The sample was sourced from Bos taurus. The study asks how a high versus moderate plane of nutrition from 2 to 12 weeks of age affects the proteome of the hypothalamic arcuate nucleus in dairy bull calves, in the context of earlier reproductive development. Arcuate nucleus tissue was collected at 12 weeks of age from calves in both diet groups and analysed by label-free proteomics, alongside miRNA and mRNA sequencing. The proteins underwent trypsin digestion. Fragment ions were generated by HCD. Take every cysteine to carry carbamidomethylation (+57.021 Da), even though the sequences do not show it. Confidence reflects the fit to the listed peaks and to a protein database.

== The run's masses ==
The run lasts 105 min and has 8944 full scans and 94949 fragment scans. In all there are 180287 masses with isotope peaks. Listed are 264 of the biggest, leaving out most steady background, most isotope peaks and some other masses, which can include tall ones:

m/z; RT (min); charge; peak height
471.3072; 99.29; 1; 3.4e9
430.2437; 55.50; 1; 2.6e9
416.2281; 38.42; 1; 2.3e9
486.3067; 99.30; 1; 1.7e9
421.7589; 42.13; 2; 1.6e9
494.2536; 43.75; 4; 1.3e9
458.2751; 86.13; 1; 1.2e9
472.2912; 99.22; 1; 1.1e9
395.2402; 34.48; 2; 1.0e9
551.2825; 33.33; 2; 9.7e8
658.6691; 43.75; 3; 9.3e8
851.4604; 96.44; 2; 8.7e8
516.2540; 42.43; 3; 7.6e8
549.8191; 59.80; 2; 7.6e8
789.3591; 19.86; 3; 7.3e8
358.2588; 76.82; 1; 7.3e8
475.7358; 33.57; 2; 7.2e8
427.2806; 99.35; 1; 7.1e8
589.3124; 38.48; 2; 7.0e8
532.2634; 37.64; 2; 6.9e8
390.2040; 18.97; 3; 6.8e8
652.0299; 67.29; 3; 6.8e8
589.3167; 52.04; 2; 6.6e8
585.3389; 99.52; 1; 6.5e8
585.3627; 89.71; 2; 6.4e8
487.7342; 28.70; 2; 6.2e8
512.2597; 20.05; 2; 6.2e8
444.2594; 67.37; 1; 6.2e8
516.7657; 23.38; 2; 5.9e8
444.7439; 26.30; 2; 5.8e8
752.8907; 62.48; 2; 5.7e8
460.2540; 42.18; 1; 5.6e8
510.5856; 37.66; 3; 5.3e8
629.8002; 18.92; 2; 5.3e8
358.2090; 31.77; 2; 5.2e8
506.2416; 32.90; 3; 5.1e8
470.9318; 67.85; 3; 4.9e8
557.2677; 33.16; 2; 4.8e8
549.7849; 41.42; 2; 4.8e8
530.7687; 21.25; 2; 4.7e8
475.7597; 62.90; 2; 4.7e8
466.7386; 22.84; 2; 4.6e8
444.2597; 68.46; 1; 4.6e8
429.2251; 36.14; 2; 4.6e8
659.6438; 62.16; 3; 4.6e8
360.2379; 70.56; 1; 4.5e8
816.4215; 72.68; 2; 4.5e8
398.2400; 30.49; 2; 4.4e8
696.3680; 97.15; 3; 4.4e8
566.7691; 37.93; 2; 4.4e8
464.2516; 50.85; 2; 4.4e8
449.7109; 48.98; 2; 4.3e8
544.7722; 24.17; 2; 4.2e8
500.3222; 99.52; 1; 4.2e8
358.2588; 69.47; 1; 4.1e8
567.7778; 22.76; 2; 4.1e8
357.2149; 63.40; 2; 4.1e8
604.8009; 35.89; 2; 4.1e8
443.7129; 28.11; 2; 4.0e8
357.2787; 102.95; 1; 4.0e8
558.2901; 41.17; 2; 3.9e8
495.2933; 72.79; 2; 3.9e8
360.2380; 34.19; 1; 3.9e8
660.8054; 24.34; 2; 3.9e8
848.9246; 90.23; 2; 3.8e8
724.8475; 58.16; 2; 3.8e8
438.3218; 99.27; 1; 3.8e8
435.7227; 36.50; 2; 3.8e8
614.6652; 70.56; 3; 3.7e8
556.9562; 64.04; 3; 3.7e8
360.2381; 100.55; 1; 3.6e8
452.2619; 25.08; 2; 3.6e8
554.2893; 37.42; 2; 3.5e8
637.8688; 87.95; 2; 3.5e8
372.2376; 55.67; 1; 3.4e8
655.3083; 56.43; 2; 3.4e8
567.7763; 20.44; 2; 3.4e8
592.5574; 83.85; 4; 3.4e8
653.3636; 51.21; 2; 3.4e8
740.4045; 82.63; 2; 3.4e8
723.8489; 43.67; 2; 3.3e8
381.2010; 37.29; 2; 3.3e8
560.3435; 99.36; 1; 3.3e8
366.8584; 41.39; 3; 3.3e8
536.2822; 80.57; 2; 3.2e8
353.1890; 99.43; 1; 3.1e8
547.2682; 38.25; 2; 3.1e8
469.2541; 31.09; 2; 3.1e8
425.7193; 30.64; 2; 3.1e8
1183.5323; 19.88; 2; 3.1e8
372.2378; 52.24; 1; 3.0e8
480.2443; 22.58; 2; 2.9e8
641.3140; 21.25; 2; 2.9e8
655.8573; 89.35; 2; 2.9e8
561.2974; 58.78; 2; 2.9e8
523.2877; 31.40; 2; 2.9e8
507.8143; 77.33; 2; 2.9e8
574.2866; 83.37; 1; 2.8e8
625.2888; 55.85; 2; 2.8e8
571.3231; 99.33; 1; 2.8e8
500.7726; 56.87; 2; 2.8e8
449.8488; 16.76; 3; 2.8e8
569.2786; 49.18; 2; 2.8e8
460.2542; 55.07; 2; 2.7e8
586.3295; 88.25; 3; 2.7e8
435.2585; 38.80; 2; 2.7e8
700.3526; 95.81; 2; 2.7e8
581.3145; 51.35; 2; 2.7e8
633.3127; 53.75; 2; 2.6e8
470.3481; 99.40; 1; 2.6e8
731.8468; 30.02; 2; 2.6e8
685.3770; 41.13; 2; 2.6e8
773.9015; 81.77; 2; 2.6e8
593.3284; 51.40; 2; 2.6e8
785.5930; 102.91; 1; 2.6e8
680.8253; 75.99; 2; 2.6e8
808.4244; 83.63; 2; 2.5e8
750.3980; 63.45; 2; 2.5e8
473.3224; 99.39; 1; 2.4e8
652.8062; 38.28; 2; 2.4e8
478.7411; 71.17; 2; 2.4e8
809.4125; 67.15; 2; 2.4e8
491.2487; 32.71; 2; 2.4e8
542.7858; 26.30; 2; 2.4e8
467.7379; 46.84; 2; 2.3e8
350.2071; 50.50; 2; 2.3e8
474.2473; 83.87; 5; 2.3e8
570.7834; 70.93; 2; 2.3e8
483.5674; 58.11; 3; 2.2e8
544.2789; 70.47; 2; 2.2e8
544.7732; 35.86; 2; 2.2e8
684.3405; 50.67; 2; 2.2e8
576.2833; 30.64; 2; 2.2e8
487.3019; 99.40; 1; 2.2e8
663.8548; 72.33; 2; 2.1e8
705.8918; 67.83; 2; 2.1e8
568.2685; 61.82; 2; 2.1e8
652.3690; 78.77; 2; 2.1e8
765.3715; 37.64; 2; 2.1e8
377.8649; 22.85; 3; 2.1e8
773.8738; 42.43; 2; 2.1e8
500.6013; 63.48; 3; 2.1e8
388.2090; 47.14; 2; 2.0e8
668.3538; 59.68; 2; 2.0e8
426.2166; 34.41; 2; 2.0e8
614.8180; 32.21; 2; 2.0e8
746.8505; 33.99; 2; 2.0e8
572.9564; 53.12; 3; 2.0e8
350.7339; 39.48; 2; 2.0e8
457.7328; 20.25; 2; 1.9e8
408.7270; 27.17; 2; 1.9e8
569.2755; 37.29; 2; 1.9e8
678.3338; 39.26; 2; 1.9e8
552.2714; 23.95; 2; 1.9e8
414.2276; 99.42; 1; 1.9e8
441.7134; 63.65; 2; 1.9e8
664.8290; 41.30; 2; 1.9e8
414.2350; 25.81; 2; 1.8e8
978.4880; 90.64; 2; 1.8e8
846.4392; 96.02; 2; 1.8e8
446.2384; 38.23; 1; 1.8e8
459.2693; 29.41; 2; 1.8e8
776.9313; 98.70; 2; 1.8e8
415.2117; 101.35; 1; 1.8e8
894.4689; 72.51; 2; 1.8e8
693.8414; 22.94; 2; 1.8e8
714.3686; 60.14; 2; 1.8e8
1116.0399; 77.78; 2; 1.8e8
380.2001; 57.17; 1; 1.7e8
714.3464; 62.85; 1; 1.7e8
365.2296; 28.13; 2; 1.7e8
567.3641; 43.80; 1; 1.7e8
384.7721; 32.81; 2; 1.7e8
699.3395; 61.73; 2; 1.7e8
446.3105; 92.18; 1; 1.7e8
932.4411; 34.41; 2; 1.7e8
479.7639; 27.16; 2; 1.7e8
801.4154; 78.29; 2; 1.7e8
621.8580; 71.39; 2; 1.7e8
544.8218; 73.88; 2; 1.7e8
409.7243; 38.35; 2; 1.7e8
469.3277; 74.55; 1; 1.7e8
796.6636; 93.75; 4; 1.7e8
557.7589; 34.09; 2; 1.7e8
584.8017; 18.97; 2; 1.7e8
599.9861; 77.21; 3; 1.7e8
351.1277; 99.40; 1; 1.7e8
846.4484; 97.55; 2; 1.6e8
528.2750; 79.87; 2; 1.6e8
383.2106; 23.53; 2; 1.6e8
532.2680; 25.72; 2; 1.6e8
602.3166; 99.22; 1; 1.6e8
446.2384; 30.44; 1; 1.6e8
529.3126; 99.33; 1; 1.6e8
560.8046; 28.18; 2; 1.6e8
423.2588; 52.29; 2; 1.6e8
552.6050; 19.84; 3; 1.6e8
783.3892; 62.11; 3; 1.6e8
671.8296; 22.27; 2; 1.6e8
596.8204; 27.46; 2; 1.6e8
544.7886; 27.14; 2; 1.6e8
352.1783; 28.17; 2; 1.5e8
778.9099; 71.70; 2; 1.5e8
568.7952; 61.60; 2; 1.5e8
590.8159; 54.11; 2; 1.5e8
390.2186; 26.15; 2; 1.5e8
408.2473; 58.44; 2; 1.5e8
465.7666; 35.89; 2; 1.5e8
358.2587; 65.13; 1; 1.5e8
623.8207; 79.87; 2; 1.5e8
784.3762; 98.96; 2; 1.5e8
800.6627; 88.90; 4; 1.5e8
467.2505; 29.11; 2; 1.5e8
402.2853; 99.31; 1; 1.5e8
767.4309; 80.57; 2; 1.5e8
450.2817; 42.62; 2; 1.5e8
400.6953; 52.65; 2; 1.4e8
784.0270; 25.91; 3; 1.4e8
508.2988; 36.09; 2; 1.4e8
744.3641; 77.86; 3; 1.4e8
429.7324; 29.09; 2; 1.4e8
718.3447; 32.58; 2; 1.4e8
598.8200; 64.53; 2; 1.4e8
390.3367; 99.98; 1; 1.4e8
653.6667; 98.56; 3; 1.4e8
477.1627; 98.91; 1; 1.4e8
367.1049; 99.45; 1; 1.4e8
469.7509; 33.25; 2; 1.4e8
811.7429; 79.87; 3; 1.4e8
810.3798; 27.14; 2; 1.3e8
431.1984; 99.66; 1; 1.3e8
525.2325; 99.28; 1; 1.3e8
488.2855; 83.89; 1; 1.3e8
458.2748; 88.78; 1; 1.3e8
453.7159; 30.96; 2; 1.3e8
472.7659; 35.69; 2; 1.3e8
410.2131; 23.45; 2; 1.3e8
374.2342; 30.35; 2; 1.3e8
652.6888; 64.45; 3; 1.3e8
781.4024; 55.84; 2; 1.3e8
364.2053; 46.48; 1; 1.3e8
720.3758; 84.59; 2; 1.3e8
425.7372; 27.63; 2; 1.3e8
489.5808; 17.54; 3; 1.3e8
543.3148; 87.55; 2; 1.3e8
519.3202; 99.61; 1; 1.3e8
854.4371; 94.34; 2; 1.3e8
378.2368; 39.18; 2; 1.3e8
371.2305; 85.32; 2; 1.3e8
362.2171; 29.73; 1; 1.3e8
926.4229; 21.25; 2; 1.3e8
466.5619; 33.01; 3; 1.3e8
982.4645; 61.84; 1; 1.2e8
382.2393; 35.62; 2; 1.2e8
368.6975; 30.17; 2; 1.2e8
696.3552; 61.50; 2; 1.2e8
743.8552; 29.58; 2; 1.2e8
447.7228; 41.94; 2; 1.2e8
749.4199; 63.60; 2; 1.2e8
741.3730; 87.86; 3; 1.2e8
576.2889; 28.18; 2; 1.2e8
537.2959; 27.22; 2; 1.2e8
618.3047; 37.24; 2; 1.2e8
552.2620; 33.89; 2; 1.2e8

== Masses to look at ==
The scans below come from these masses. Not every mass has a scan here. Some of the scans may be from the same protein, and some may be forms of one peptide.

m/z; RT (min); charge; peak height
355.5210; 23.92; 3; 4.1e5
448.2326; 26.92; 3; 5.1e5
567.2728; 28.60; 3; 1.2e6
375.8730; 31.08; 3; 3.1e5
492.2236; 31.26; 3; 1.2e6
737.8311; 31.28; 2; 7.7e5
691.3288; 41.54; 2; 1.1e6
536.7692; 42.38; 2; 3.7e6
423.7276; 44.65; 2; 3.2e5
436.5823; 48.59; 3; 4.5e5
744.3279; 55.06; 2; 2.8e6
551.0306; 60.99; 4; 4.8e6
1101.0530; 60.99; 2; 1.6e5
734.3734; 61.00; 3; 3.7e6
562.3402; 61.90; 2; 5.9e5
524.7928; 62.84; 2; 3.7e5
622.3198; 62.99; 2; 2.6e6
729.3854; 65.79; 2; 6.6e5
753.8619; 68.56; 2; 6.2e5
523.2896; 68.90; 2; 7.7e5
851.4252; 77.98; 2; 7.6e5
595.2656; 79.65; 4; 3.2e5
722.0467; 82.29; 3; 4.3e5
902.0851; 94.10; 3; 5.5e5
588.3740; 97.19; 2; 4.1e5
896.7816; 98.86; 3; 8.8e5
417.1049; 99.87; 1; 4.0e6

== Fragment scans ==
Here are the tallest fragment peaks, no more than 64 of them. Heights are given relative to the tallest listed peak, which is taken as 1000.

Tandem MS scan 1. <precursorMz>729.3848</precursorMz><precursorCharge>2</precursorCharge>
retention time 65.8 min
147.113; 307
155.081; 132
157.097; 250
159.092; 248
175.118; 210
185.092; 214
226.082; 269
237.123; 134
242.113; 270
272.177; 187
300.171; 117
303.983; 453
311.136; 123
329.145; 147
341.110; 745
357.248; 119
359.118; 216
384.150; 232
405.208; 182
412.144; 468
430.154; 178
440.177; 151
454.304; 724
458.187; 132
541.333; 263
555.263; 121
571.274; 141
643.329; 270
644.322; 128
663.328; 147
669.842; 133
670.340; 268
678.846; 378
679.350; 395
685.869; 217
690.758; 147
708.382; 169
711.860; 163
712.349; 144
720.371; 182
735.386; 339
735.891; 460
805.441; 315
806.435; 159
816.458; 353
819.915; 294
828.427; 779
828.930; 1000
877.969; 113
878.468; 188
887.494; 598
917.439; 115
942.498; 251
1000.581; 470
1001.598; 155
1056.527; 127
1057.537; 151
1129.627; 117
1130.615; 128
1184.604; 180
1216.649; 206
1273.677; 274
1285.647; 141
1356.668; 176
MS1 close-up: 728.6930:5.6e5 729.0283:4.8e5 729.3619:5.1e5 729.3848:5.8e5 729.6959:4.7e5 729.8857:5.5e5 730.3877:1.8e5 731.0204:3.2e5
Match: SPGSELAFQSPPLK
Confidence: secure, 99%
Source protein: [F-actin]-monooxygenase MICAL3 (MICAL3, G3MWR8)
Fragment assignments: y4 454.30; y8 887.49; y9 1000.58; y7 816.46; y1 147.11; y12 1273.68; b3 242.11; y5 541.33; a2 157.10; y13²⁺ 685.87; b2 185.09; y11 1216.65; precursor-H2O²⁺ 720.37; b5-H2O 440.18; b4 329.15; b6 571.27; b5 458.19; b4-H2O 311.14; y3 357.25; y10 1129.63; b9 917.44
Probably mixed in: ENDAVWLATQNHSTLVTER (3+, m/z 728.69): y1 175.12; b3 359.12; y3 405.21; b4 430.15; y7 805.44; y8 942.50; y10 1184.60; y11 1285.65

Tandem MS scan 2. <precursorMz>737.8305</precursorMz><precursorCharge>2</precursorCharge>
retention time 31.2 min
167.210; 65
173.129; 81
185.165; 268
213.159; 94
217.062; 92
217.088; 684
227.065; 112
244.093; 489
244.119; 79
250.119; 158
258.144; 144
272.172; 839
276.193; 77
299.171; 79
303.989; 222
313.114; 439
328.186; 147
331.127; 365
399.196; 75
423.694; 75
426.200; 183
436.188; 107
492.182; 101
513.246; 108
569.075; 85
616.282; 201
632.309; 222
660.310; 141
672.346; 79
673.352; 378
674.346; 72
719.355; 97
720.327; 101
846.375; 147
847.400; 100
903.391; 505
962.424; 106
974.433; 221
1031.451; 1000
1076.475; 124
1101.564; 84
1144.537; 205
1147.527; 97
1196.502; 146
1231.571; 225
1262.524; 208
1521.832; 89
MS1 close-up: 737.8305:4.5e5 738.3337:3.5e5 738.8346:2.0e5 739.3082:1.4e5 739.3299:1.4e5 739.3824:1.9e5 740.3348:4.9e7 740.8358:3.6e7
Match: DQSLGAGGEFGGHDK
Confidence: secure, 99%
Source protein: Vesicular inhibitory amino acid transporter (SLC32A1, G3N354)
Fragment assignments: y11 1031.45; y9 903.39; b2 244.09; b3-H2O 313.11; b3 331.13; y13 1231.57; y10 974.43; y12 1144.54; y13²⁺ 616.28; b4-H2O 426.20; y8 846.38; b13-NH3 1196.50; int SLG 258.14; y6 660.31; b12 1076.48; b2-NH3 227.07; y5 513.25; b10 962.42; int LGAG 299.17; y3 399.20; y8²⁺ 423.69

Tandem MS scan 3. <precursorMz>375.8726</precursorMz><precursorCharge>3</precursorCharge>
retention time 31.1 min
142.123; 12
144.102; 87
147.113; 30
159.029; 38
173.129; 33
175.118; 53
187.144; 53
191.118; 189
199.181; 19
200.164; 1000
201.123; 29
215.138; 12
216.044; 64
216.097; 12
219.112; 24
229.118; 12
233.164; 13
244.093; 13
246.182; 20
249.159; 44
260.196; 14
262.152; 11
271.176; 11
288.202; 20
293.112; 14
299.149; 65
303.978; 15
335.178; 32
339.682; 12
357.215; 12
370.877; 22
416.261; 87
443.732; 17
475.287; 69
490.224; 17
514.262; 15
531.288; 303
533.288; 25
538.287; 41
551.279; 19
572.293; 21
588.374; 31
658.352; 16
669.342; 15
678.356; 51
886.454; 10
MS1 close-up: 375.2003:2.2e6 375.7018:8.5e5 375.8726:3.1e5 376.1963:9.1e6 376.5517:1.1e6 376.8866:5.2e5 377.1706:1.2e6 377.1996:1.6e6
Match: IIETPPHRY
Confidence: probable, 90%
Source protein: Calsyntenin-3 (CLSTN3, Q0VCN6)
Fragment assignments: y5²⁺ 335.18; y4 572.29; a2 199.18; y5 669.34

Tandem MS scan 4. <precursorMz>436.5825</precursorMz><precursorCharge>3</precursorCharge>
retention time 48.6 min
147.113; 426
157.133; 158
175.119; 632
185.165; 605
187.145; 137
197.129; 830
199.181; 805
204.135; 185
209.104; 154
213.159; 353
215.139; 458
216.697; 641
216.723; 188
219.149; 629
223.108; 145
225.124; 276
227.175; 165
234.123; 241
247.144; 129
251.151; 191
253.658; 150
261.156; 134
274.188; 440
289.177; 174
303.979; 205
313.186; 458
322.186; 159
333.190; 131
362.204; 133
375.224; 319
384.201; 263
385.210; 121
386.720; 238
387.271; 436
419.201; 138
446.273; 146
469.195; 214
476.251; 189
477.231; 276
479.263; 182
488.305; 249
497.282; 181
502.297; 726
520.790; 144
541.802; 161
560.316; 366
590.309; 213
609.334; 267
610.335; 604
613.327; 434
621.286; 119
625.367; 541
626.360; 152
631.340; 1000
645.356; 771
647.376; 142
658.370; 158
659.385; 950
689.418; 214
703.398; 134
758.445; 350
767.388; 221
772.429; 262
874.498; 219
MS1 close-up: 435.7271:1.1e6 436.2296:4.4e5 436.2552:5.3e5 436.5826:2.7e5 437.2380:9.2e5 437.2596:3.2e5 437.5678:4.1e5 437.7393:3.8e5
Match: APVHSILLDSAGK
Confidence: probable, 90%
Source protein: All-trans-retinol 13,14-reductase (RETSAT, E1BDK9)
Fragment assignments: y12-NH3²⁺ 610.34; y1 147.11; y5 477.23; y6 590.31; y2 204.14; y10²⁺ 520.79; y7 703.40; y4 362.20
Probably mixed in: VFHILDK (2+, m/z 436.26): b2 247.14; y3 375.22; b3 384.20; y4 488.31; y5 625.37

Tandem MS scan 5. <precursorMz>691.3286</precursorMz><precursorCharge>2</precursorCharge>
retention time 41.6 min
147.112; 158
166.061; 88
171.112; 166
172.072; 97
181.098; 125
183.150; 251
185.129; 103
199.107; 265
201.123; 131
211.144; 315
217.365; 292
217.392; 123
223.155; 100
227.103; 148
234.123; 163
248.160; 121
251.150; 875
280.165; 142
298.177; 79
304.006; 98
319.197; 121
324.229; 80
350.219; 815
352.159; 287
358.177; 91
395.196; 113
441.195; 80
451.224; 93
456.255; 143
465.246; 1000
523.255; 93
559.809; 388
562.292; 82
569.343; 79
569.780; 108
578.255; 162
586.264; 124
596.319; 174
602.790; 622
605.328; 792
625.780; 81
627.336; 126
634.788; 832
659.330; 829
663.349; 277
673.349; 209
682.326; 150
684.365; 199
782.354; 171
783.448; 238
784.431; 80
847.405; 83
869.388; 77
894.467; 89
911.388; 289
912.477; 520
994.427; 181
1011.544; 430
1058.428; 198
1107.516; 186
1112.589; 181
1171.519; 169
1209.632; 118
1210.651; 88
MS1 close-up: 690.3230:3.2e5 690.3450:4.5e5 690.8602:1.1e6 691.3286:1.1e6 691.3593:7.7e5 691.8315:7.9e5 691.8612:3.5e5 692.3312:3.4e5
Match: LPLM(+15.99)ECVQM(+15.99)TK
Confidence: secure, 99%
Source protein: ATP-dependent 6-phosphofructokinase, liver type (PFKL, A1A4J1)
Fragment assignments: y10²⁺ 634.79; precursor-CH4SO²⁺ 659.33; y10-CH4SO²⁺ 602.79; b2 211.14; y7 911.39; a2 183.15; y8 1058.43; y9-CH4SO 1107.52; y8-CH4SO 994.43; y6 782.35; y9 1171.52; y1 147.11; precursor-H2O²⁺ 682.33; y9²⁺ 586.26; y2 248.16; y3 395.20; y4 523.26; int PLM(+15.99) 358.18; y10-H2O²⁺ 625.78; b3 324.23

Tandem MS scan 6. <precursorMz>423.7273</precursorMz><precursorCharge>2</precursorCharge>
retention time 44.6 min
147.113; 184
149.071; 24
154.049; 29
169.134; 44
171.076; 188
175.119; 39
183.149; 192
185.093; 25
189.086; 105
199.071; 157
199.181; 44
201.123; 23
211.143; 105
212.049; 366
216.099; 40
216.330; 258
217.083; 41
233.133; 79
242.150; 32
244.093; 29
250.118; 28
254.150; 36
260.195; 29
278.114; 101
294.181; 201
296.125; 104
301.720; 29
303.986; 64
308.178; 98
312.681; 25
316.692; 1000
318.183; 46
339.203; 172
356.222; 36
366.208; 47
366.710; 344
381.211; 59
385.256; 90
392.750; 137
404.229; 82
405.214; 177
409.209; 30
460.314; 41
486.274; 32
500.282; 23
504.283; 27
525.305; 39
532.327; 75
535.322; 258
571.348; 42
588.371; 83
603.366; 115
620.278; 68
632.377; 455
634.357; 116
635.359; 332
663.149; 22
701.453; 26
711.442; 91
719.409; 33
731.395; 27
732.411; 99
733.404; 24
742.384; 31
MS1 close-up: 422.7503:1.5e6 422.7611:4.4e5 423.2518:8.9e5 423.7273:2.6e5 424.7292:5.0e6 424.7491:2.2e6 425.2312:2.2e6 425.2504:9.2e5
Match: NEAFPLR
Confidence: probable, 90%
Source protein: Alpha-mannosidase (MAN2A2, E1BGJ4)
Fragment assignments: y6²⁺ 366.71; y5 603.37; y6 732.41; y3 385.26; y4 532.33; a2 216.10; y1 175.12; b2 244.09

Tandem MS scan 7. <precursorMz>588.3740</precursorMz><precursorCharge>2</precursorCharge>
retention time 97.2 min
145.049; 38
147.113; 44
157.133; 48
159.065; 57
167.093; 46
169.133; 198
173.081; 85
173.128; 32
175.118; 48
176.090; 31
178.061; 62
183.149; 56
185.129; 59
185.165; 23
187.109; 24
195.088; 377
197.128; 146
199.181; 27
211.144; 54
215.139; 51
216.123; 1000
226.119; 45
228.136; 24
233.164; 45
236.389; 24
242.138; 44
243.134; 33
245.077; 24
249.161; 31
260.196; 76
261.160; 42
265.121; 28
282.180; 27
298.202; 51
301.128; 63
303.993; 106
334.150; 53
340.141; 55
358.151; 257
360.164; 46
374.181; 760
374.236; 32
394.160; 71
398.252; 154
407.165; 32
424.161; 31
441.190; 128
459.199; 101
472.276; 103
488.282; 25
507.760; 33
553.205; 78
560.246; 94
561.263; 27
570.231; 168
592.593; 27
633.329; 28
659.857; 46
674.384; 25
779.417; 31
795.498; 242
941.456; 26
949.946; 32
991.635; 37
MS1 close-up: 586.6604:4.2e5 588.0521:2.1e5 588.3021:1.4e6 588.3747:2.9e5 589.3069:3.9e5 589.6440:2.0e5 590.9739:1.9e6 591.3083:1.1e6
Match: unassigned

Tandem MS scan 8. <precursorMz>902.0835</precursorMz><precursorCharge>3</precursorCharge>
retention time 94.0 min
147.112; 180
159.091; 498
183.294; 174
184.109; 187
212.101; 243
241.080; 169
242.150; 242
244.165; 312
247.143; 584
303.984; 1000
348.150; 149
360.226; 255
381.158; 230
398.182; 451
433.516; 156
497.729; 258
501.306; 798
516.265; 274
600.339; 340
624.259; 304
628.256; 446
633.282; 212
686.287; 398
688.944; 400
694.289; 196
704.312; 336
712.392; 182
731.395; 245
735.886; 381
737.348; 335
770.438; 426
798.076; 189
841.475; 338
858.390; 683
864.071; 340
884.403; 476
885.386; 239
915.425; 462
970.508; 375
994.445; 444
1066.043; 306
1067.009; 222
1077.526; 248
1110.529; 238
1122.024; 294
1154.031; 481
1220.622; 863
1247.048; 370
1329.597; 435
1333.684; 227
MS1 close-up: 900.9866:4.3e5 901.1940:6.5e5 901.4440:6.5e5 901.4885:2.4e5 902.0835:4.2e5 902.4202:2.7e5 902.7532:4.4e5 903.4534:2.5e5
Match: NPWSMDENLM(+15.99)HISYEAGILENPK
Confidence: uncertain, 50%
Close rivals: NPWSM(+15.99)DENLMHISYEAGILENPK, uncertain, 50%
Source protein: Argininosuccinate synthase (ASS1, P14568)
Fragment assignments for the leading candidate: y11 1220.62; imm. W 159.09; y20²⁺ 1154.03; b3 398.18; y7 770.44; b11²⁺ 686.29; y13²⁺ 735.89; y9 970.51; y5 600.34; y22³⁺ 864.07; y8 841.48; y2 244.17; b2 212.10; int AGI 242.15; y19²⁺ 1110.53; b3-NH3 381.16; y12 1333.68; a2 184.11; y1 147.11

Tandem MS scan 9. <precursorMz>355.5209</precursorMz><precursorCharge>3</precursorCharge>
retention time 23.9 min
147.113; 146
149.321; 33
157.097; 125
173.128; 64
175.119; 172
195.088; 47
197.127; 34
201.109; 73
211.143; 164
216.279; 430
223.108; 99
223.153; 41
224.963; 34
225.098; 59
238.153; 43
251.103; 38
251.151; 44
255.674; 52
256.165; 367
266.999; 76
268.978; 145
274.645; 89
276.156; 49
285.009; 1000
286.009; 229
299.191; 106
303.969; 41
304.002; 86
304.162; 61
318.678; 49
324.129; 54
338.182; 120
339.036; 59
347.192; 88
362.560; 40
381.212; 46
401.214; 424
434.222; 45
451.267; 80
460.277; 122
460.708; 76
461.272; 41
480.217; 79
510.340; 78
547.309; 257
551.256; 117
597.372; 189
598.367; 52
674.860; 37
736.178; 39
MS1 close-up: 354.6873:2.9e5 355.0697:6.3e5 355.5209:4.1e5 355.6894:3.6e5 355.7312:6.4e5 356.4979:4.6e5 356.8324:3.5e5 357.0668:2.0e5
Match: LNHDALPER
Confidence: probable, 95%
Source protein: Alpha-mannosidase (MAN2A2, E1BGJ4)
Fragment assignments: y3 401.21; y1 175.12; b5 551.26; b4 480.22; y3²⁺ 201.11; y2 304.16

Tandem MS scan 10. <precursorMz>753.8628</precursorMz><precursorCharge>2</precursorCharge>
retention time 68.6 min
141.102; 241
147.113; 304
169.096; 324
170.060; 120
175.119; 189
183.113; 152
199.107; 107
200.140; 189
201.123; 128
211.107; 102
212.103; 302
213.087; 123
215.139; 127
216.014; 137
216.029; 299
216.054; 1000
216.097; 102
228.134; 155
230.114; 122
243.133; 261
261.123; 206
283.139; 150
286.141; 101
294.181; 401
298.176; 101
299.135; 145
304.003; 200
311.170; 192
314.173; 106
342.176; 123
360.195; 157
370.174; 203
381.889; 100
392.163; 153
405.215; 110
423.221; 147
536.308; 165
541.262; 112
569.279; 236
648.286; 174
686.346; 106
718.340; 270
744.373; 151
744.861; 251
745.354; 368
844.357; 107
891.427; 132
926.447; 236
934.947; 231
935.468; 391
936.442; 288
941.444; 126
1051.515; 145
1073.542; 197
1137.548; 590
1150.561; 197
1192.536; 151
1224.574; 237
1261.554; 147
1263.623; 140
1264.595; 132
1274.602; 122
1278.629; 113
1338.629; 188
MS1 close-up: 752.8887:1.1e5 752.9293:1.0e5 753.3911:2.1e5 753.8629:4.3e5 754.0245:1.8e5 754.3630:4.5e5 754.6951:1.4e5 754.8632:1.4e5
Match: APNSPDM(+15.99)LEIEFK
Confidence: secure, 99%
Source protein: Argininosuccinate synthase (ASS1, P14568)
Fragment assignments: y9 1137.55; y2 294.18; precursor-NH3²⁺ 745.35; b2 169.10; y1 147.11; y12²⁺ 718.34; precursor-H2O²⁺ 744.86; a2 141.10; y10 1224.57; y9²⁺ 569.28; b4 370.17; y11 1338.63; y4 536.31; b3 283.14; y3 423.22; int PNS 299.14; a4 342.18; y3-H2O 405.22; y12-CH4SO²⁺ 686.35

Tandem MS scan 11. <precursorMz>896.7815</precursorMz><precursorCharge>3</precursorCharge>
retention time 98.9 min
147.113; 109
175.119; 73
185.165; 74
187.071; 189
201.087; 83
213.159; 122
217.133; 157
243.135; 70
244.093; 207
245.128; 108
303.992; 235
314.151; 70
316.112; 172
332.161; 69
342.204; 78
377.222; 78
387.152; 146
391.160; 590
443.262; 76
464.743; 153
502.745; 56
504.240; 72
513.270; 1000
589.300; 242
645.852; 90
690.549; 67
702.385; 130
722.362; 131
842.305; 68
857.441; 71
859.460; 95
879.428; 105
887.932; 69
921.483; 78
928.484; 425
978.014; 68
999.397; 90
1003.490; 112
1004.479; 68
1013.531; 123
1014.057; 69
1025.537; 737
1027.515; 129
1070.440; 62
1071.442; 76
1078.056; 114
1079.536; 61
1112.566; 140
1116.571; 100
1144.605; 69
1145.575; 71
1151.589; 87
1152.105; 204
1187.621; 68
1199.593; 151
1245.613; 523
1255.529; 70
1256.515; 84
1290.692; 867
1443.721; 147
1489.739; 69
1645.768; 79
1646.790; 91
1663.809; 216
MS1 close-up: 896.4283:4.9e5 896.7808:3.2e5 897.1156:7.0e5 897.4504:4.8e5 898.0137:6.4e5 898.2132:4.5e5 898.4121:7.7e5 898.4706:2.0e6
Match: ADEAFEALRIEPFSSPPELPDVMK
Confidence: secure, 99%
Source protein: Elongin-B (TCEB2, Q3SZ32)
Fragment assignments: y9²⁺ 513.27; y9 1025.54; b11 1245.61; y8 928.48; y5 589.30; b15 1663.81; b2 187.07; b3 316.11; int PF-CO 217.13; y8²⁺ 464.74; y11 1199.59; y13 1443.72; b4 387.15; y10 1112.57; y13²⁺ 722.36; y6 702.39; y18²⁺ 1013.53; y19²⁺ 1078.06; b9 1003.49; y1 147.11; int PF 245.13; b10 1116.57; b15-NH3 1646.79; y20²⁺ 1151.59; int EA 201.09; b15-H2O 1645.77; y16²⁺ 921.48; y3 377.22; int IE 243.14; int PFS-H2O 314.15; int PFS 332.16; b13 1489.74; y17²⁺ 978.01

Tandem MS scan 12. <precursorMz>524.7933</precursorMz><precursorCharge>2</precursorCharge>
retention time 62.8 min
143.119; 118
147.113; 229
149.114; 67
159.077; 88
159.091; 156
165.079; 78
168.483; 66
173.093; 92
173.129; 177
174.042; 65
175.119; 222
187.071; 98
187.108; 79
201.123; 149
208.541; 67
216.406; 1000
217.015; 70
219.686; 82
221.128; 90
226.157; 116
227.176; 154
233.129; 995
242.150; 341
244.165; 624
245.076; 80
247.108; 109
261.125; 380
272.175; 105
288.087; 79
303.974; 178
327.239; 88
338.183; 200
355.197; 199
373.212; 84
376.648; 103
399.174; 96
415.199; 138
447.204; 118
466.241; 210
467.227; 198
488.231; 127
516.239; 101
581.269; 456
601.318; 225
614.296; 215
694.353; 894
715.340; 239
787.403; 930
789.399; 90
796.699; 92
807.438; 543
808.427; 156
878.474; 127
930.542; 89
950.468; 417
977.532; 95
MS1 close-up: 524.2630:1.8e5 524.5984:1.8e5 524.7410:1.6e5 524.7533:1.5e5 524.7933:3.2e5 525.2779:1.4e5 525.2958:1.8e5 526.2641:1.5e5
Match: AGLLLDQYR
Confidence: secure, 99%
Source protein: Alpha-mannosidase (MAN2A2, E1BGJ4)
Fragment assignments: y5 694.35; y6 807.44; y4 581.27; b3 242.15; y1 175.12; y3 466.24; y2 338.18

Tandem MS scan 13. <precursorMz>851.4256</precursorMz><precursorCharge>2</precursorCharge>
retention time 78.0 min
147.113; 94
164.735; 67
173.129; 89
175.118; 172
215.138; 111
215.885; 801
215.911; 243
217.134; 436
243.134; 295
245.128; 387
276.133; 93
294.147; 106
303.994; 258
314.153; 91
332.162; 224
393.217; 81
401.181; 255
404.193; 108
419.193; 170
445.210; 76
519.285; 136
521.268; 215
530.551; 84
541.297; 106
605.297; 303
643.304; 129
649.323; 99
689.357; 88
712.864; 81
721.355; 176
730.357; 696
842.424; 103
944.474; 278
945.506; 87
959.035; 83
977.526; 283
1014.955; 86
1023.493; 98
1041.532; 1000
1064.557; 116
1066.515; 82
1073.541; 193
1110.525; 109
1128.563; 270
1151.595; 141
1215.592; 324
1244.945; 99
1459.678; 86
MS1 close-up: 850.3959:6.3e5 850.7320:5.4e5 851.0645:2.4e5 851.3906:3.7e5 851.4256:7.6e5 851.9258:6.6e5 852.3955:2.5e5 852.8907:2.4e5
Match: IEPFSSPPELPDVM(+15.99)K
Confidence: secure, 99%
Source protein: Elongin-B (TCEB2, Q3SZ32)
Fragment assignments: y9 1041.53; y13²⁺ 730.36; int PF-CO 217.13; int PF 245.13; y11 1215.59; y5 605.30; b2 243.13; y9-CH4SO 977.53; y8 944.47; y10 1128.56; int PFS 332.16; y9²⁺ 521.27; y13-H2O²⁺ 721.36; int PFSS 419.19; y11-CH4SO 1151.60; b6-H2O 643.30; y10-CH4SO 1064.56; a2 215.14; y2 294.15; y5-CH4SO 541.30; precursor-H2O²⁺ 842.42; int PPELPD 649.32; y1 147.11; y3 393.22

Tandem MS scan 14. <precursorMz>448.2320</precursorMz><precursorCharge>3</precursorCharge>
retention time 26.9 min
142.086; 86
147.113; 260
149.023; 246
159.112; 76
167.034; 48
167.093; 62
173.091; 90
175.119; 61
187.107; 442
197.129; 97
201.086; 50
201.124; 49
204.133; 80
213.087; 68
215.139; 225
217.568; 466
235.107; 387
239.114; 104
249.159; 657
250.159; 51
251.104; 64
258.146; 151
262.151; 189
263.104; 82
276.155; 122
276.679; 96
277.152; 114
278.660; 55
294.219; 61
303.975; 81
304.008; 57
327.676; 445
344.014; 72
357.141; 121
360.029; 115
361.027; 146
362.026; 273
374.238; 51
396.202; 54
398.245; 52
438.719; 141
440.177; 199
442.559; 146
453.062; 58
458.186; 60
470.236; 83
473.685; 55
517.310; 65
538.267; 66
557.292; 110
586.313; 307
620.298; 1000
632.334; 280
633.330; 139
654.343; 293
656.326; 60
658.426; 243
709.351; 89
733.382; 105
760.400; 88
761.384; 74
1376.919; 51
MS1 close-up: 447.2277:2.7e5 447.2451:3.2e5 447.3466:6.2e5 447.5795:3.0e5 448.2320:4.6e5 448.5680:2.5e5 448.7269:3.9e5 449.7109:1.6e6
Match: no peptide assigned

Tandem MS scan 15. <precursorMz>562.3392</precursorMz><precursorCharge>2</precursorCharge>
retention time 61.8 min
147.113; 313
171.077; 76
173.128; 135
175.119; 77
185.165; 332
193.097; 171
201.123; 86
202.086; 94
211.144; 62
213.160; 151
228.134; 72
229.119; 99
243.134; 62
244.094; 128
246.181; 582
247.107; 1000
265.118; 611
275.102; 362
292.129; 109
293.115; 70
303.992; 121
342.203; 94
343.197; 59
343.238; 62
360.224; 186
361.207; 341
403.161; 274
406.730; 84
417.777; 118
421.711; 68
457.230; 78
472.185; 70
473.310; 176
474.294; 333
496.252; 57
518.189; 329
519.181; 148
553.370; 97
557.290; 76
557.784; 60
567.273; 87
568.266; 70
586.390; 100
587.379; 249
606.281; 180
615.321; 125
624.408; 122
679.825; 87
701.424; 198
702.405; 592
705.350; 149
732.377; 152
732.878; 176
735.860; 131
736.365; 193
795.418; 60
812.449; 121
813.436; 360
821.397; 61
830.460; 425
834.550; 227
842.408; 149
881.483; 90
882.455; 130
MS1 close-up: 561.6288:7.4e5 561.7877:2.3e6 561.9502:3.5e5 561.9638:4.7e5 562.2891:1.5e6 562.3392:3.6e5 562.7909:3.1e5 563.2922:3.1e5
Match: TSTPLAPLPVK
Confidence: probable, 90%
Source protein: [F-actin]-monooxygenase MICAL3 (MICAL3, G3MWR8)
Fragment assignments: y2 246.18; y1 147.11; y8 834.55; y6 624.41; y8²⁺ 417.78; y5 553.37; b2-H2O 171.08; y3 343.24

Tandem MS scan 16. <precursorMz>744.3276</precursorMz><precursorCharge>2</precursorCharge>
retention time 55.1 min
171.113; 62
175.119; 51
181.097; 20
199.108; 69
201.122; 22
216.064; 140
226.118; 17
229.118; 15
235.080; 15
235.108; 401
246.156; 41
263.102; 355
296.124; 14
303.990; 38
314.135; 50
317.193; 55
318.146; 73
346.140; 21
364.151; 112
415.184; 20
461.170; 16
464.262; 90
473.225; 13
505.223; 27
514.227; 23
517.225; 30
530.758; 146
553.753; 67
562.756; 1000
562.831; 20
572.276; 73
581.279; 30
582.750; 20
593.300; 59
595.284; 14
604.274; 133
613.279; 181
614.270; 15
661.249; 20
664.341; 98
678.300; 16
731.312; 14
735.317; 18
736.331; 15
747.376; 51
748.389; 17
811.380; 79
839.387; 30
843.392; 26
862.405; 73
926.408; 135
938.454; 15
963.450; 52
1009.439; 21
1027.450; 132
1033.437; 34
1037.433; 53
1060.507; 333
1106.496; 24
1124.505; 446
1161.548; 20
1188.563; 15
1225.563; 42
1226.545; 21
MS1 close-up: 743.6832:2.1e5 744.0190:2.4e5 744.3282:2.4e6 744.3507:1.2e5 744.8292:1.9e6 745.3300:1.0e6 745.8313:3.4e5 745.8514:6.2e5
Match: DFTPTDM(+15.99)AEFAAR
Confidence: secure, 99%
Source protein: 3-ketoacyl-CoA thiolase, mitochondrial (ACAA2, Q3T0R7)
Fragment assignments: y10²⁺ 562.76; y10 1124.51; a2 235.11; b2 263.10; y10-CH4SO 1060.51; y11²⁺ 613.28; y10-CH4SO²⁺ 530.76; y8 926.41; y11-H2O²⁺ 604.27; y9 1027.45; b3 364.15; y6 664.34; y4 464.26; y7 811.38; y8-CH4SO 862.41; int TP 199.11; y10-H2O²⁺ 553.75; int TP-CO 171.11; y5 593.30; y3 317.19; y9-CH4SO 963.45; y1 175.12; y7-CH4SO 747.38; int PTD 314.14; y11 1225.56; y2 246.16; y11-CH4SO²⁺ 581.28; y9-H2O²⁺ 505.22; y10-H2O 1106.50; y9²⁺ 514.23; b3-H2O 346.14; y9-H2O 1009.44; int PTDM(+15.99)AE 661.25; int TPTD 415.18; y11-CH4SO 1161.55; int TP-H2O 181.10; precursor-H2O²⁺ 735.32; int PTDM(+15.99) 461.17; y12-NH3²⁺ 678.30; int PTD-H2O 296.12

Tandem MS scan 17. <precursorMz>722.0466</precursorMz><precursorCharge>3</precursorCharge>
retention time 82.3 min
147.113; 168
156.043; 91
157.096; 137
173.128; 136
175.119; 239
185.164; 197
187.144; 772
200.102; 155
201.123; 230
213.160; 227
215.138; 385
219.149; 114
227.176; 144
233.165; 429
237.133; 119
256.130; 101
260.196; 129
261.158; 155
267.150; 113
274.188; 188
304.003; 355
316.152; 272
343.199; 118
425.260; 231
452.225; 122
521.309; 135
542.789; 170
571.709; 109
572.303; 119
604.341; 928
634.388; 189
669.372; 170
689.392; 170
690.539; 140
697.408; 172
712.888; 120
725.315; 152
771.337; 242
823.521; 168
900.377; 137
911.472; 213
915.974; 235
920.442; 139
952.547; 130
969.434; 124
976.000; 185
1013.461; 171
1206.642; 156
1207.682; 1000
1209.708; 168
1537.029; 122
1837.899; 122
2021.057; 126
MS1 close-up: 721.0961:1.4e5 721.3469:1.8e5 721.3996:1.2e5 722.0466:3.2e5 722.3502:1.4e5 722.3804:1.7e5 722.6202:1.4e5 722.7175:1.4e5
Match: TLQAEEDGLPSAETALLLHR
Confidence: probable, 90%
Source protein: Alpha-mannosidase (MAN2A2, E1BGJ4)
Fragment assignments: y11 1207.68; y11²⁺ 604.34; a2 187.14; b2 215.14; y1 175.12; y3 425.26; y17²⁺ 911.47; y13²⁺ 689.39; y7 823.52; y4-NH3²⁺ 261.16; int QA 200.10; int LL 227.18; y4-NH3 521.31; y8 952.55; b3 343.20; int PSA 256.13

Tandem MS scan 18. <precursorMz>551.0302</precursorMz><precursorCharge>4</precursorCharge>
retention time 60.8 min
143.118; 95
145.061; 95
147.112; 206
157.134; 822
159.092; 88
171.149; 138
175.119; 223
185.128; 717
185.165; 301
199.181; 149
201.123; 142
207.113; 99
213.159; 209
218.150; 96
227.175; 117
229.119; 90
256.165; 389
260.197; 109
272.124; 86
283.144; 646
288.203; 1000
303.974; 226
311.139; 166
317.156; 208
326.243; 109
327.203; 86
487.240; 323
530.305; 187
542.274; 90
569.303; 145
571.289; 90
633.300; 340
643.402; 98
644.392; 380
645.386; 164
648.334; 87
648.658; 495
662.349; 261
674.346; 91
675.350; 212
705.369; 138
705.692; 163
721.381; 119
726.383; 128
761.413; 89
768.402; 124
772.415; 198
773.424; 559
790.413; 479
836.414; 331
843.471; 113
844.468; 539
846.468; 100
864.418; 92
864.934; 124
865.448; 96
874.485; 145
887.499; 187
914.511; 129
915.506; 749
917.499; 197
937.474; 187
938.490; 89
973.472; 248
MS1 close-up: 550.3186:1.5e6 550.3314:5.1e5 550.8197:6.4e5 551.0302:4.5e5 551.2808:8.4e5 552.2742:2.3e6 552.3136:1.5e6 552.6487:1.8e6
Match: SGISQGHTVYVVHDGFEGLAK
Confidence: probable, 90%
Source protein: ATP-dependent 6-phosphofructokinase, liver type (PFKL, A1A4J1)
Fragment assignments: y18³⁺ 648.66; y8 836.41; y9²⁺ 487.24; y9 973.47; y1 147.11; y2-NH3 201.12; y16²⁺ 864.93; y7 721.38; y2 218.15; b2 145.06; b13-H2O²⁺ 674.35
Probably mixed in: ALAAELNQLR (2+, m/z 549.82): y1 175.12; b2 185.13; b3 256.17; y2 288.20; b4 327.20; y4 530.31; y7 843.47

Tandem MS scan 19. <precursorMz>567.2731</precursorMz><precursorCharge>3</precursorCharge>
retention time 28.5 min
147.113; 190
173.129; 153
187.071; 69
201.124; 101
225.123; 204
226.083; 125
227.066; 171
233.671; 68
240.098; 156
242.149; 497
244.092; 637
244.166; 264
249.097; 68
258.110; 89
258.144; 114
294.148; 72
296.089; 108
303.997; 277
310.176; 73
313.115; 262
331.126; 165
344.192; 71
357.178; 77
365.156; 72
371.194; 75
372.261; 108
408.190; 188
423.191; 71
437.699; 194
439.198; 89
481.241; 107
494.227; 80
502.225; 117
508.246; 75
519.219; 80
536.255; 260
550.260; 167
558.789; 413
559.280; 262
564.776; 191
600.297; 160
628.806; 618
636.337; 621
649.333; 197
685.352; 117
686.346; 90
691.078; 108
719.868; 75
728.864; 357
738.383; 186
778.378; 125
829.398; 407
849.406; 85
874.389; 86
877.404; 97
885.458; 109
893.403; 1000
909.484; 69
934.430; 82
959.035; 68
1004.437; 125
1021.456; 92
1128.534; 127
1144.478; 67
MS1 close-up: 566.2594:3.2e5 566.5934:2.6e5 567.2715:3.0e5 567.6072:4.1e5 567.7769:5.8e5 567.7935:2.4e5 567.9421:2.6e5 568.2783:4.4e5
Relative to scan 2, this peptide measures about 225.15 Da heavier. The peaks in common include that scan's b2 and b3. Moved by the same mass, divided by the ion's charge: scan 2's y5 to 738.38 (y7 here), y6 to 885.46 (y8 here), y9 to 1128.53 (y11 here), y13²⁺ to 728.86 (y15²⁺ here).
Match: DQSLGAGGEFGGHDKPK
Confidence: secure, 99%
Source protein: Vesicular inhibitory amino acid transporter (SLC32A1, G3N354)
Fragment assignments: b2 244.09; y13²⁺ 628.81; int LGA 242.15; y15²⁺ 728.86; y2 244.17; b3-H2O 313.12; y11²⁺ 564.78; y1 147.11; y7 738.38; b2-NH3 227.07; b3 331.13; y12²⁺ 600.30; y11 1128.53; b2-H2O 226.08; y14²⁺ 685.35; int SLG 258.14; y8 885.46; y3 372.26

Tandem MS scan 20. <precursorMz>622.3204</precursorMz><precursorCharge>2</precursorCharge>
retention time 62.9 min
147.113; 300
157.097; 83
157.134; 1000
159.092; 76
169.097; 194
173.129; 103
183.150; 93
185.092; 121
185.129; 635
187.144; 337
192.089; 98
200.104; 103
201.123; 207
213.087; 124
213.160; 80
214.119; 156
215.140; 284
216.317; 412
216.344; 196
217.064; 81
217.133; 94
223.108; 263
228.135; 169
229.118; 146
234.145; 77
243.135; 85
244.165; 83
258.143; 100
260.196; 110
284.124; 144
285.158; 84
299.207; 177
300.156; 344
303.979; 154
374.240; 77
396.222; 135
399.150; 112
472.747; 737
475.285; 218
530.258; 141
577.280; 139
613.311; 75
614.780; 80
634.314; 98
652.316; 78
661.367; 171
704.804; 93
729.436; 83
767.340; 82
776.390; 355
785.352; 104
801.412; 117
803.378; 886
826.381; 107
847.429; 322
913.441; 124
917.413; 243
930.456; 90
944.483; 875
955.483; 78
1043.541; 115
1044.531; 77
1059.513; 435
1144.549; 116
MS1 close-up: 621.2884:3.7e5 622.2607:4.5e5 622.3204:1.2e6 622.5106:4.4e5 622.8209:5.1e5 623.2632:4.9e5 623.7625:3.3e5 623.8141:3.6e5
Match: ALDPADWTVQK
Confidence: secure, 99%
Source protein: Primary amine oxidase, liver isozyme (Q29437)
Fragment assignments: a2 157.13; y8 944.48; y8²⁺ 472.75; b2 185.13; y9 1059.51; y6 776.39; b3 300.16; y7 847.43; y1 147.11; y4 475.29; int TV 201.12; int PA 169.10; y5 661.37; int VQ 228.14; int LD 229.12; int DPA 284.12; y9²⁺ 530.26; int DP 213.09; int DP-CO 185.09; int DPAD 399.15; int TV-CO 173.13; y2-NH3 258.14; y3 374.24; imm. W 159.09; precursor-H2O²⁺ 613.31

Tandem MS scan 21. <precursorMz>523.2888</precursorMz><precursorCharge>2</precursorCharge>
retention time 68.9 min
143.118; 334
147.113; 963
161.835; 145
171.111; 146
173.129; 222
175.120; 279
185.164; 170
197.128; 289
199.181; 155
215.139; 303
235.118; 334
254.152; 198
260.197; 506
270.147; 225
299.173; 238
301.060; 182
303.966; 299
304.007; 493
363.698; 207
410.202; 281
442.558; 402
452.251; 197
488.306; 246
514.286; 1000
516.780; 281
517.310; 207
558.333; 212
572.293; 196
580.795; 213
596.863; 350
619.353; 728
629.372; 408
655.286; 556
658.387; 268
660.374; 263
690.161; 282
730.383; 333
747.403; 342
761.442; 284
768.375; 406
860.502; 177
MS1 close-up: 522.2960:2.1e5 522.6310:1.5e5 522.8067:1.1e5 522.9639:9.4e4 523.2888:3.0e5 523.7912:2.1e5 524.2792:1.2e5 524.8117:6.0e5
Match: QGLQMDILK
Confidence: secure, 99%
Source protein: Vesicular inhibitory amino acid transporter (SLC32A1, G3N354)
Fragment assignments: precursor-H2O²⁺ 514.29; y1 147.11; y5 619.35; b6-H2O 655.29; y2 260.20; b7-H2O 768.38; y6 747.40; int GL-CO 143.12; y6-NH3 730.38; b4-NH3 410.20; y4 488.31; b3 299.17; y7 860.50; int GL 171.11

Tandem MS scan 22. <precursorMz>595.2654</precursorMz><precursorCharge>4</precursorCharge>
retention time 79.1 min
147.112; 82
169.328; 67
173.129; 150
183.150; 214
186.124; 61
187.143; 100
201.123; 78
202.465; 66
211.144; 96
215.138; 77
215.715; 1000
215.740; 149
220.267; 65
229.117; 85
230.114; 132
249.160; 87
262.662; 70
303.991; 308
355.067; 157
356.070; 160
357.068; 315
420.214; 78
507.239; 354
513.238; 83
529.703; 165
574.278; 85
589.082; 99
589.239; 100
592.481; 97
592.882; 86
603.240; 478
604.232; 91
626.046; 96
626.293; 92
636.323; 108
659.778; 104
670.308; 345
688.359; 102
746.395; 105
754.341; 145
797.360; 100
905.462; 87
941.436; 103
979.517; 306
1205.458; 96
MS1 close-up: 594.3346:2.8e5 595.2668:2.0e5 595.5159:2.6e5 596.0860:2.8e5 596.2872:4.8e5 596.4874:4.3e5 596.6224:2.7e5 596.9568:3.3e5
Match: CHEHYTTEFLYNLYSSEGK
Confidence: probable, 90%
Source protein: ATP-dependent 6-phosphofructokinase, liver type (PFKL, A1A4J1)
Fragment assignments: b9²⁺ 603.24; y5 507.24; y6 670.31; b8²⁺ 529.70; b10²⁺ 659.78; b9 1205.46; y1 147.11; y4 420.21; y2-H2O 186.12

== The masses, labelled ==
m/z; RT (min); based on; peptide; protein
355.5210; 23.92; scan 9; LNHDALPER; MAN2A2
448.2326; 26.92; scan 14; unknown; -
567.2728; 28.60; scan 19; DQSLGAGGEFGGHDKPK; SLC32A1
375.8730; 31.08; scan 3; IIETPPHRY; CLSTN3
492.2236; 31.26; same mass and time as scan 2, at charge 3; DQSLGAGGEFGGHDK; SLC32A1
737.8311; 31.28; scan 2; DQSLGAGGEFGGHDK; SLC32A1
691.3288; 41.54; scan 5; LPLM(+15.99)ECVQM(+15.99)TK; PFKL
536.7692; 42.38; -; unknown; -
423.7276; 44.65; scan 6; NEAFPLR; MAN2A2
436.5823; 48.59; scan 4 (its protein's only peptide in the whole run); APVHSILLDSAGK; RETSAT (rests on one peptide)
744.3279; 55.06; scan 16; DFTPTDM(+15.99)AEFAAR; ACAA2
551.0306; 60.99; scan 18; SGISQGHTVYVVHDGFEGLAK; PFKL
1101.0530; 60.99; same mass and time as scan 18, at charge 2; SGISQGHTVYVVHDGFEGLAK; PFKL
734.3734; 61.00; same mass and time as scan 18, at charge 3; SGISQGHTVYVVHDGFEGLAK; PFKL
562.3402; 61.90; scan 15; TSTPLAPLPVK; MICAL3
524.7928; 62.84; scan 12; AGLLLDQYR; MAN2A2
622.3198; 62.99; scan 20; ALDPADWTVQK; Primary amine oxidase, liver isozyme (Q29437)
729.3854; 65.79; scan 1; SPGSELAFQSPPLK; MICAL3
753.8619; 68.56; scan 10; APNSPDM(+15.99)LEIEFK; ASS1
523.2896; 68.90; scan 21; QGLQMDILK; SLC32A1
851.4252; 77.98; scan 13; IEPFSSPPELPDVM(+15.99)K; TCEB2
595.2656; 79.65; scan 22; CHEHYTTEFLYNLYSSEGK; PFKL
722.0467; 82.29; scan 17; TLQAEEDGLPSAETALLLHR; MAN2A2
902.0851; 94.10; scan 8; NPWSMDENLM(+15.99)HISYEAGILENPK (site uncertain); ASS1
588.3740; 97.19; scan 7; unknown; -
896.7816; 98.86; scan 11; ADEAFEALRIEPFSSPPELPDVMK; TCEB2
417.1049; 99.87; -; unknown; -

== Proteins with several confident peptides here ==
- Scans 1 and 15: 2 peptides of [F-actin]-monooxygenase MICAL3 (MICAL3, G3MWR8). These scans cover residues 1265-1275 and 1322-1335 of its 1960 residues.
- Scans 2, 19 and 21: 3 peptides of Vesicular inhibitory amino acid transporter (SLC32A1, G3N354). These scans cover residues 56-64 and 100-116 of its 526 residues.
- Scans 5, 18 and 22: 3 peptides of ATP-dependent 6-phosphofructokinase, liver type (PFKL, A1A4J1). These scans cover residues 346-356, 424-444 and 630-648 of its 780 residues.
- Scans 6, 9, 12 and 17: 4 peptides of Alpha-mannosidase (MAN2A2, E1BGJ4). These scans cover residues 460-468, 690-698, 808-814 and 1119-1138 of its 1210 residues.
- Scans 8 and 10: 2 peptides of Argininosuccinate synthase (ASS1, P14568). These scans cover residues 177-199 and 216-228 of its 412 residues.
- Scans 11 and 13: 2 peptides of Elongin-B (TCEB2, Q3SZ32). These scans cover residues 81-104 of its 118 residues.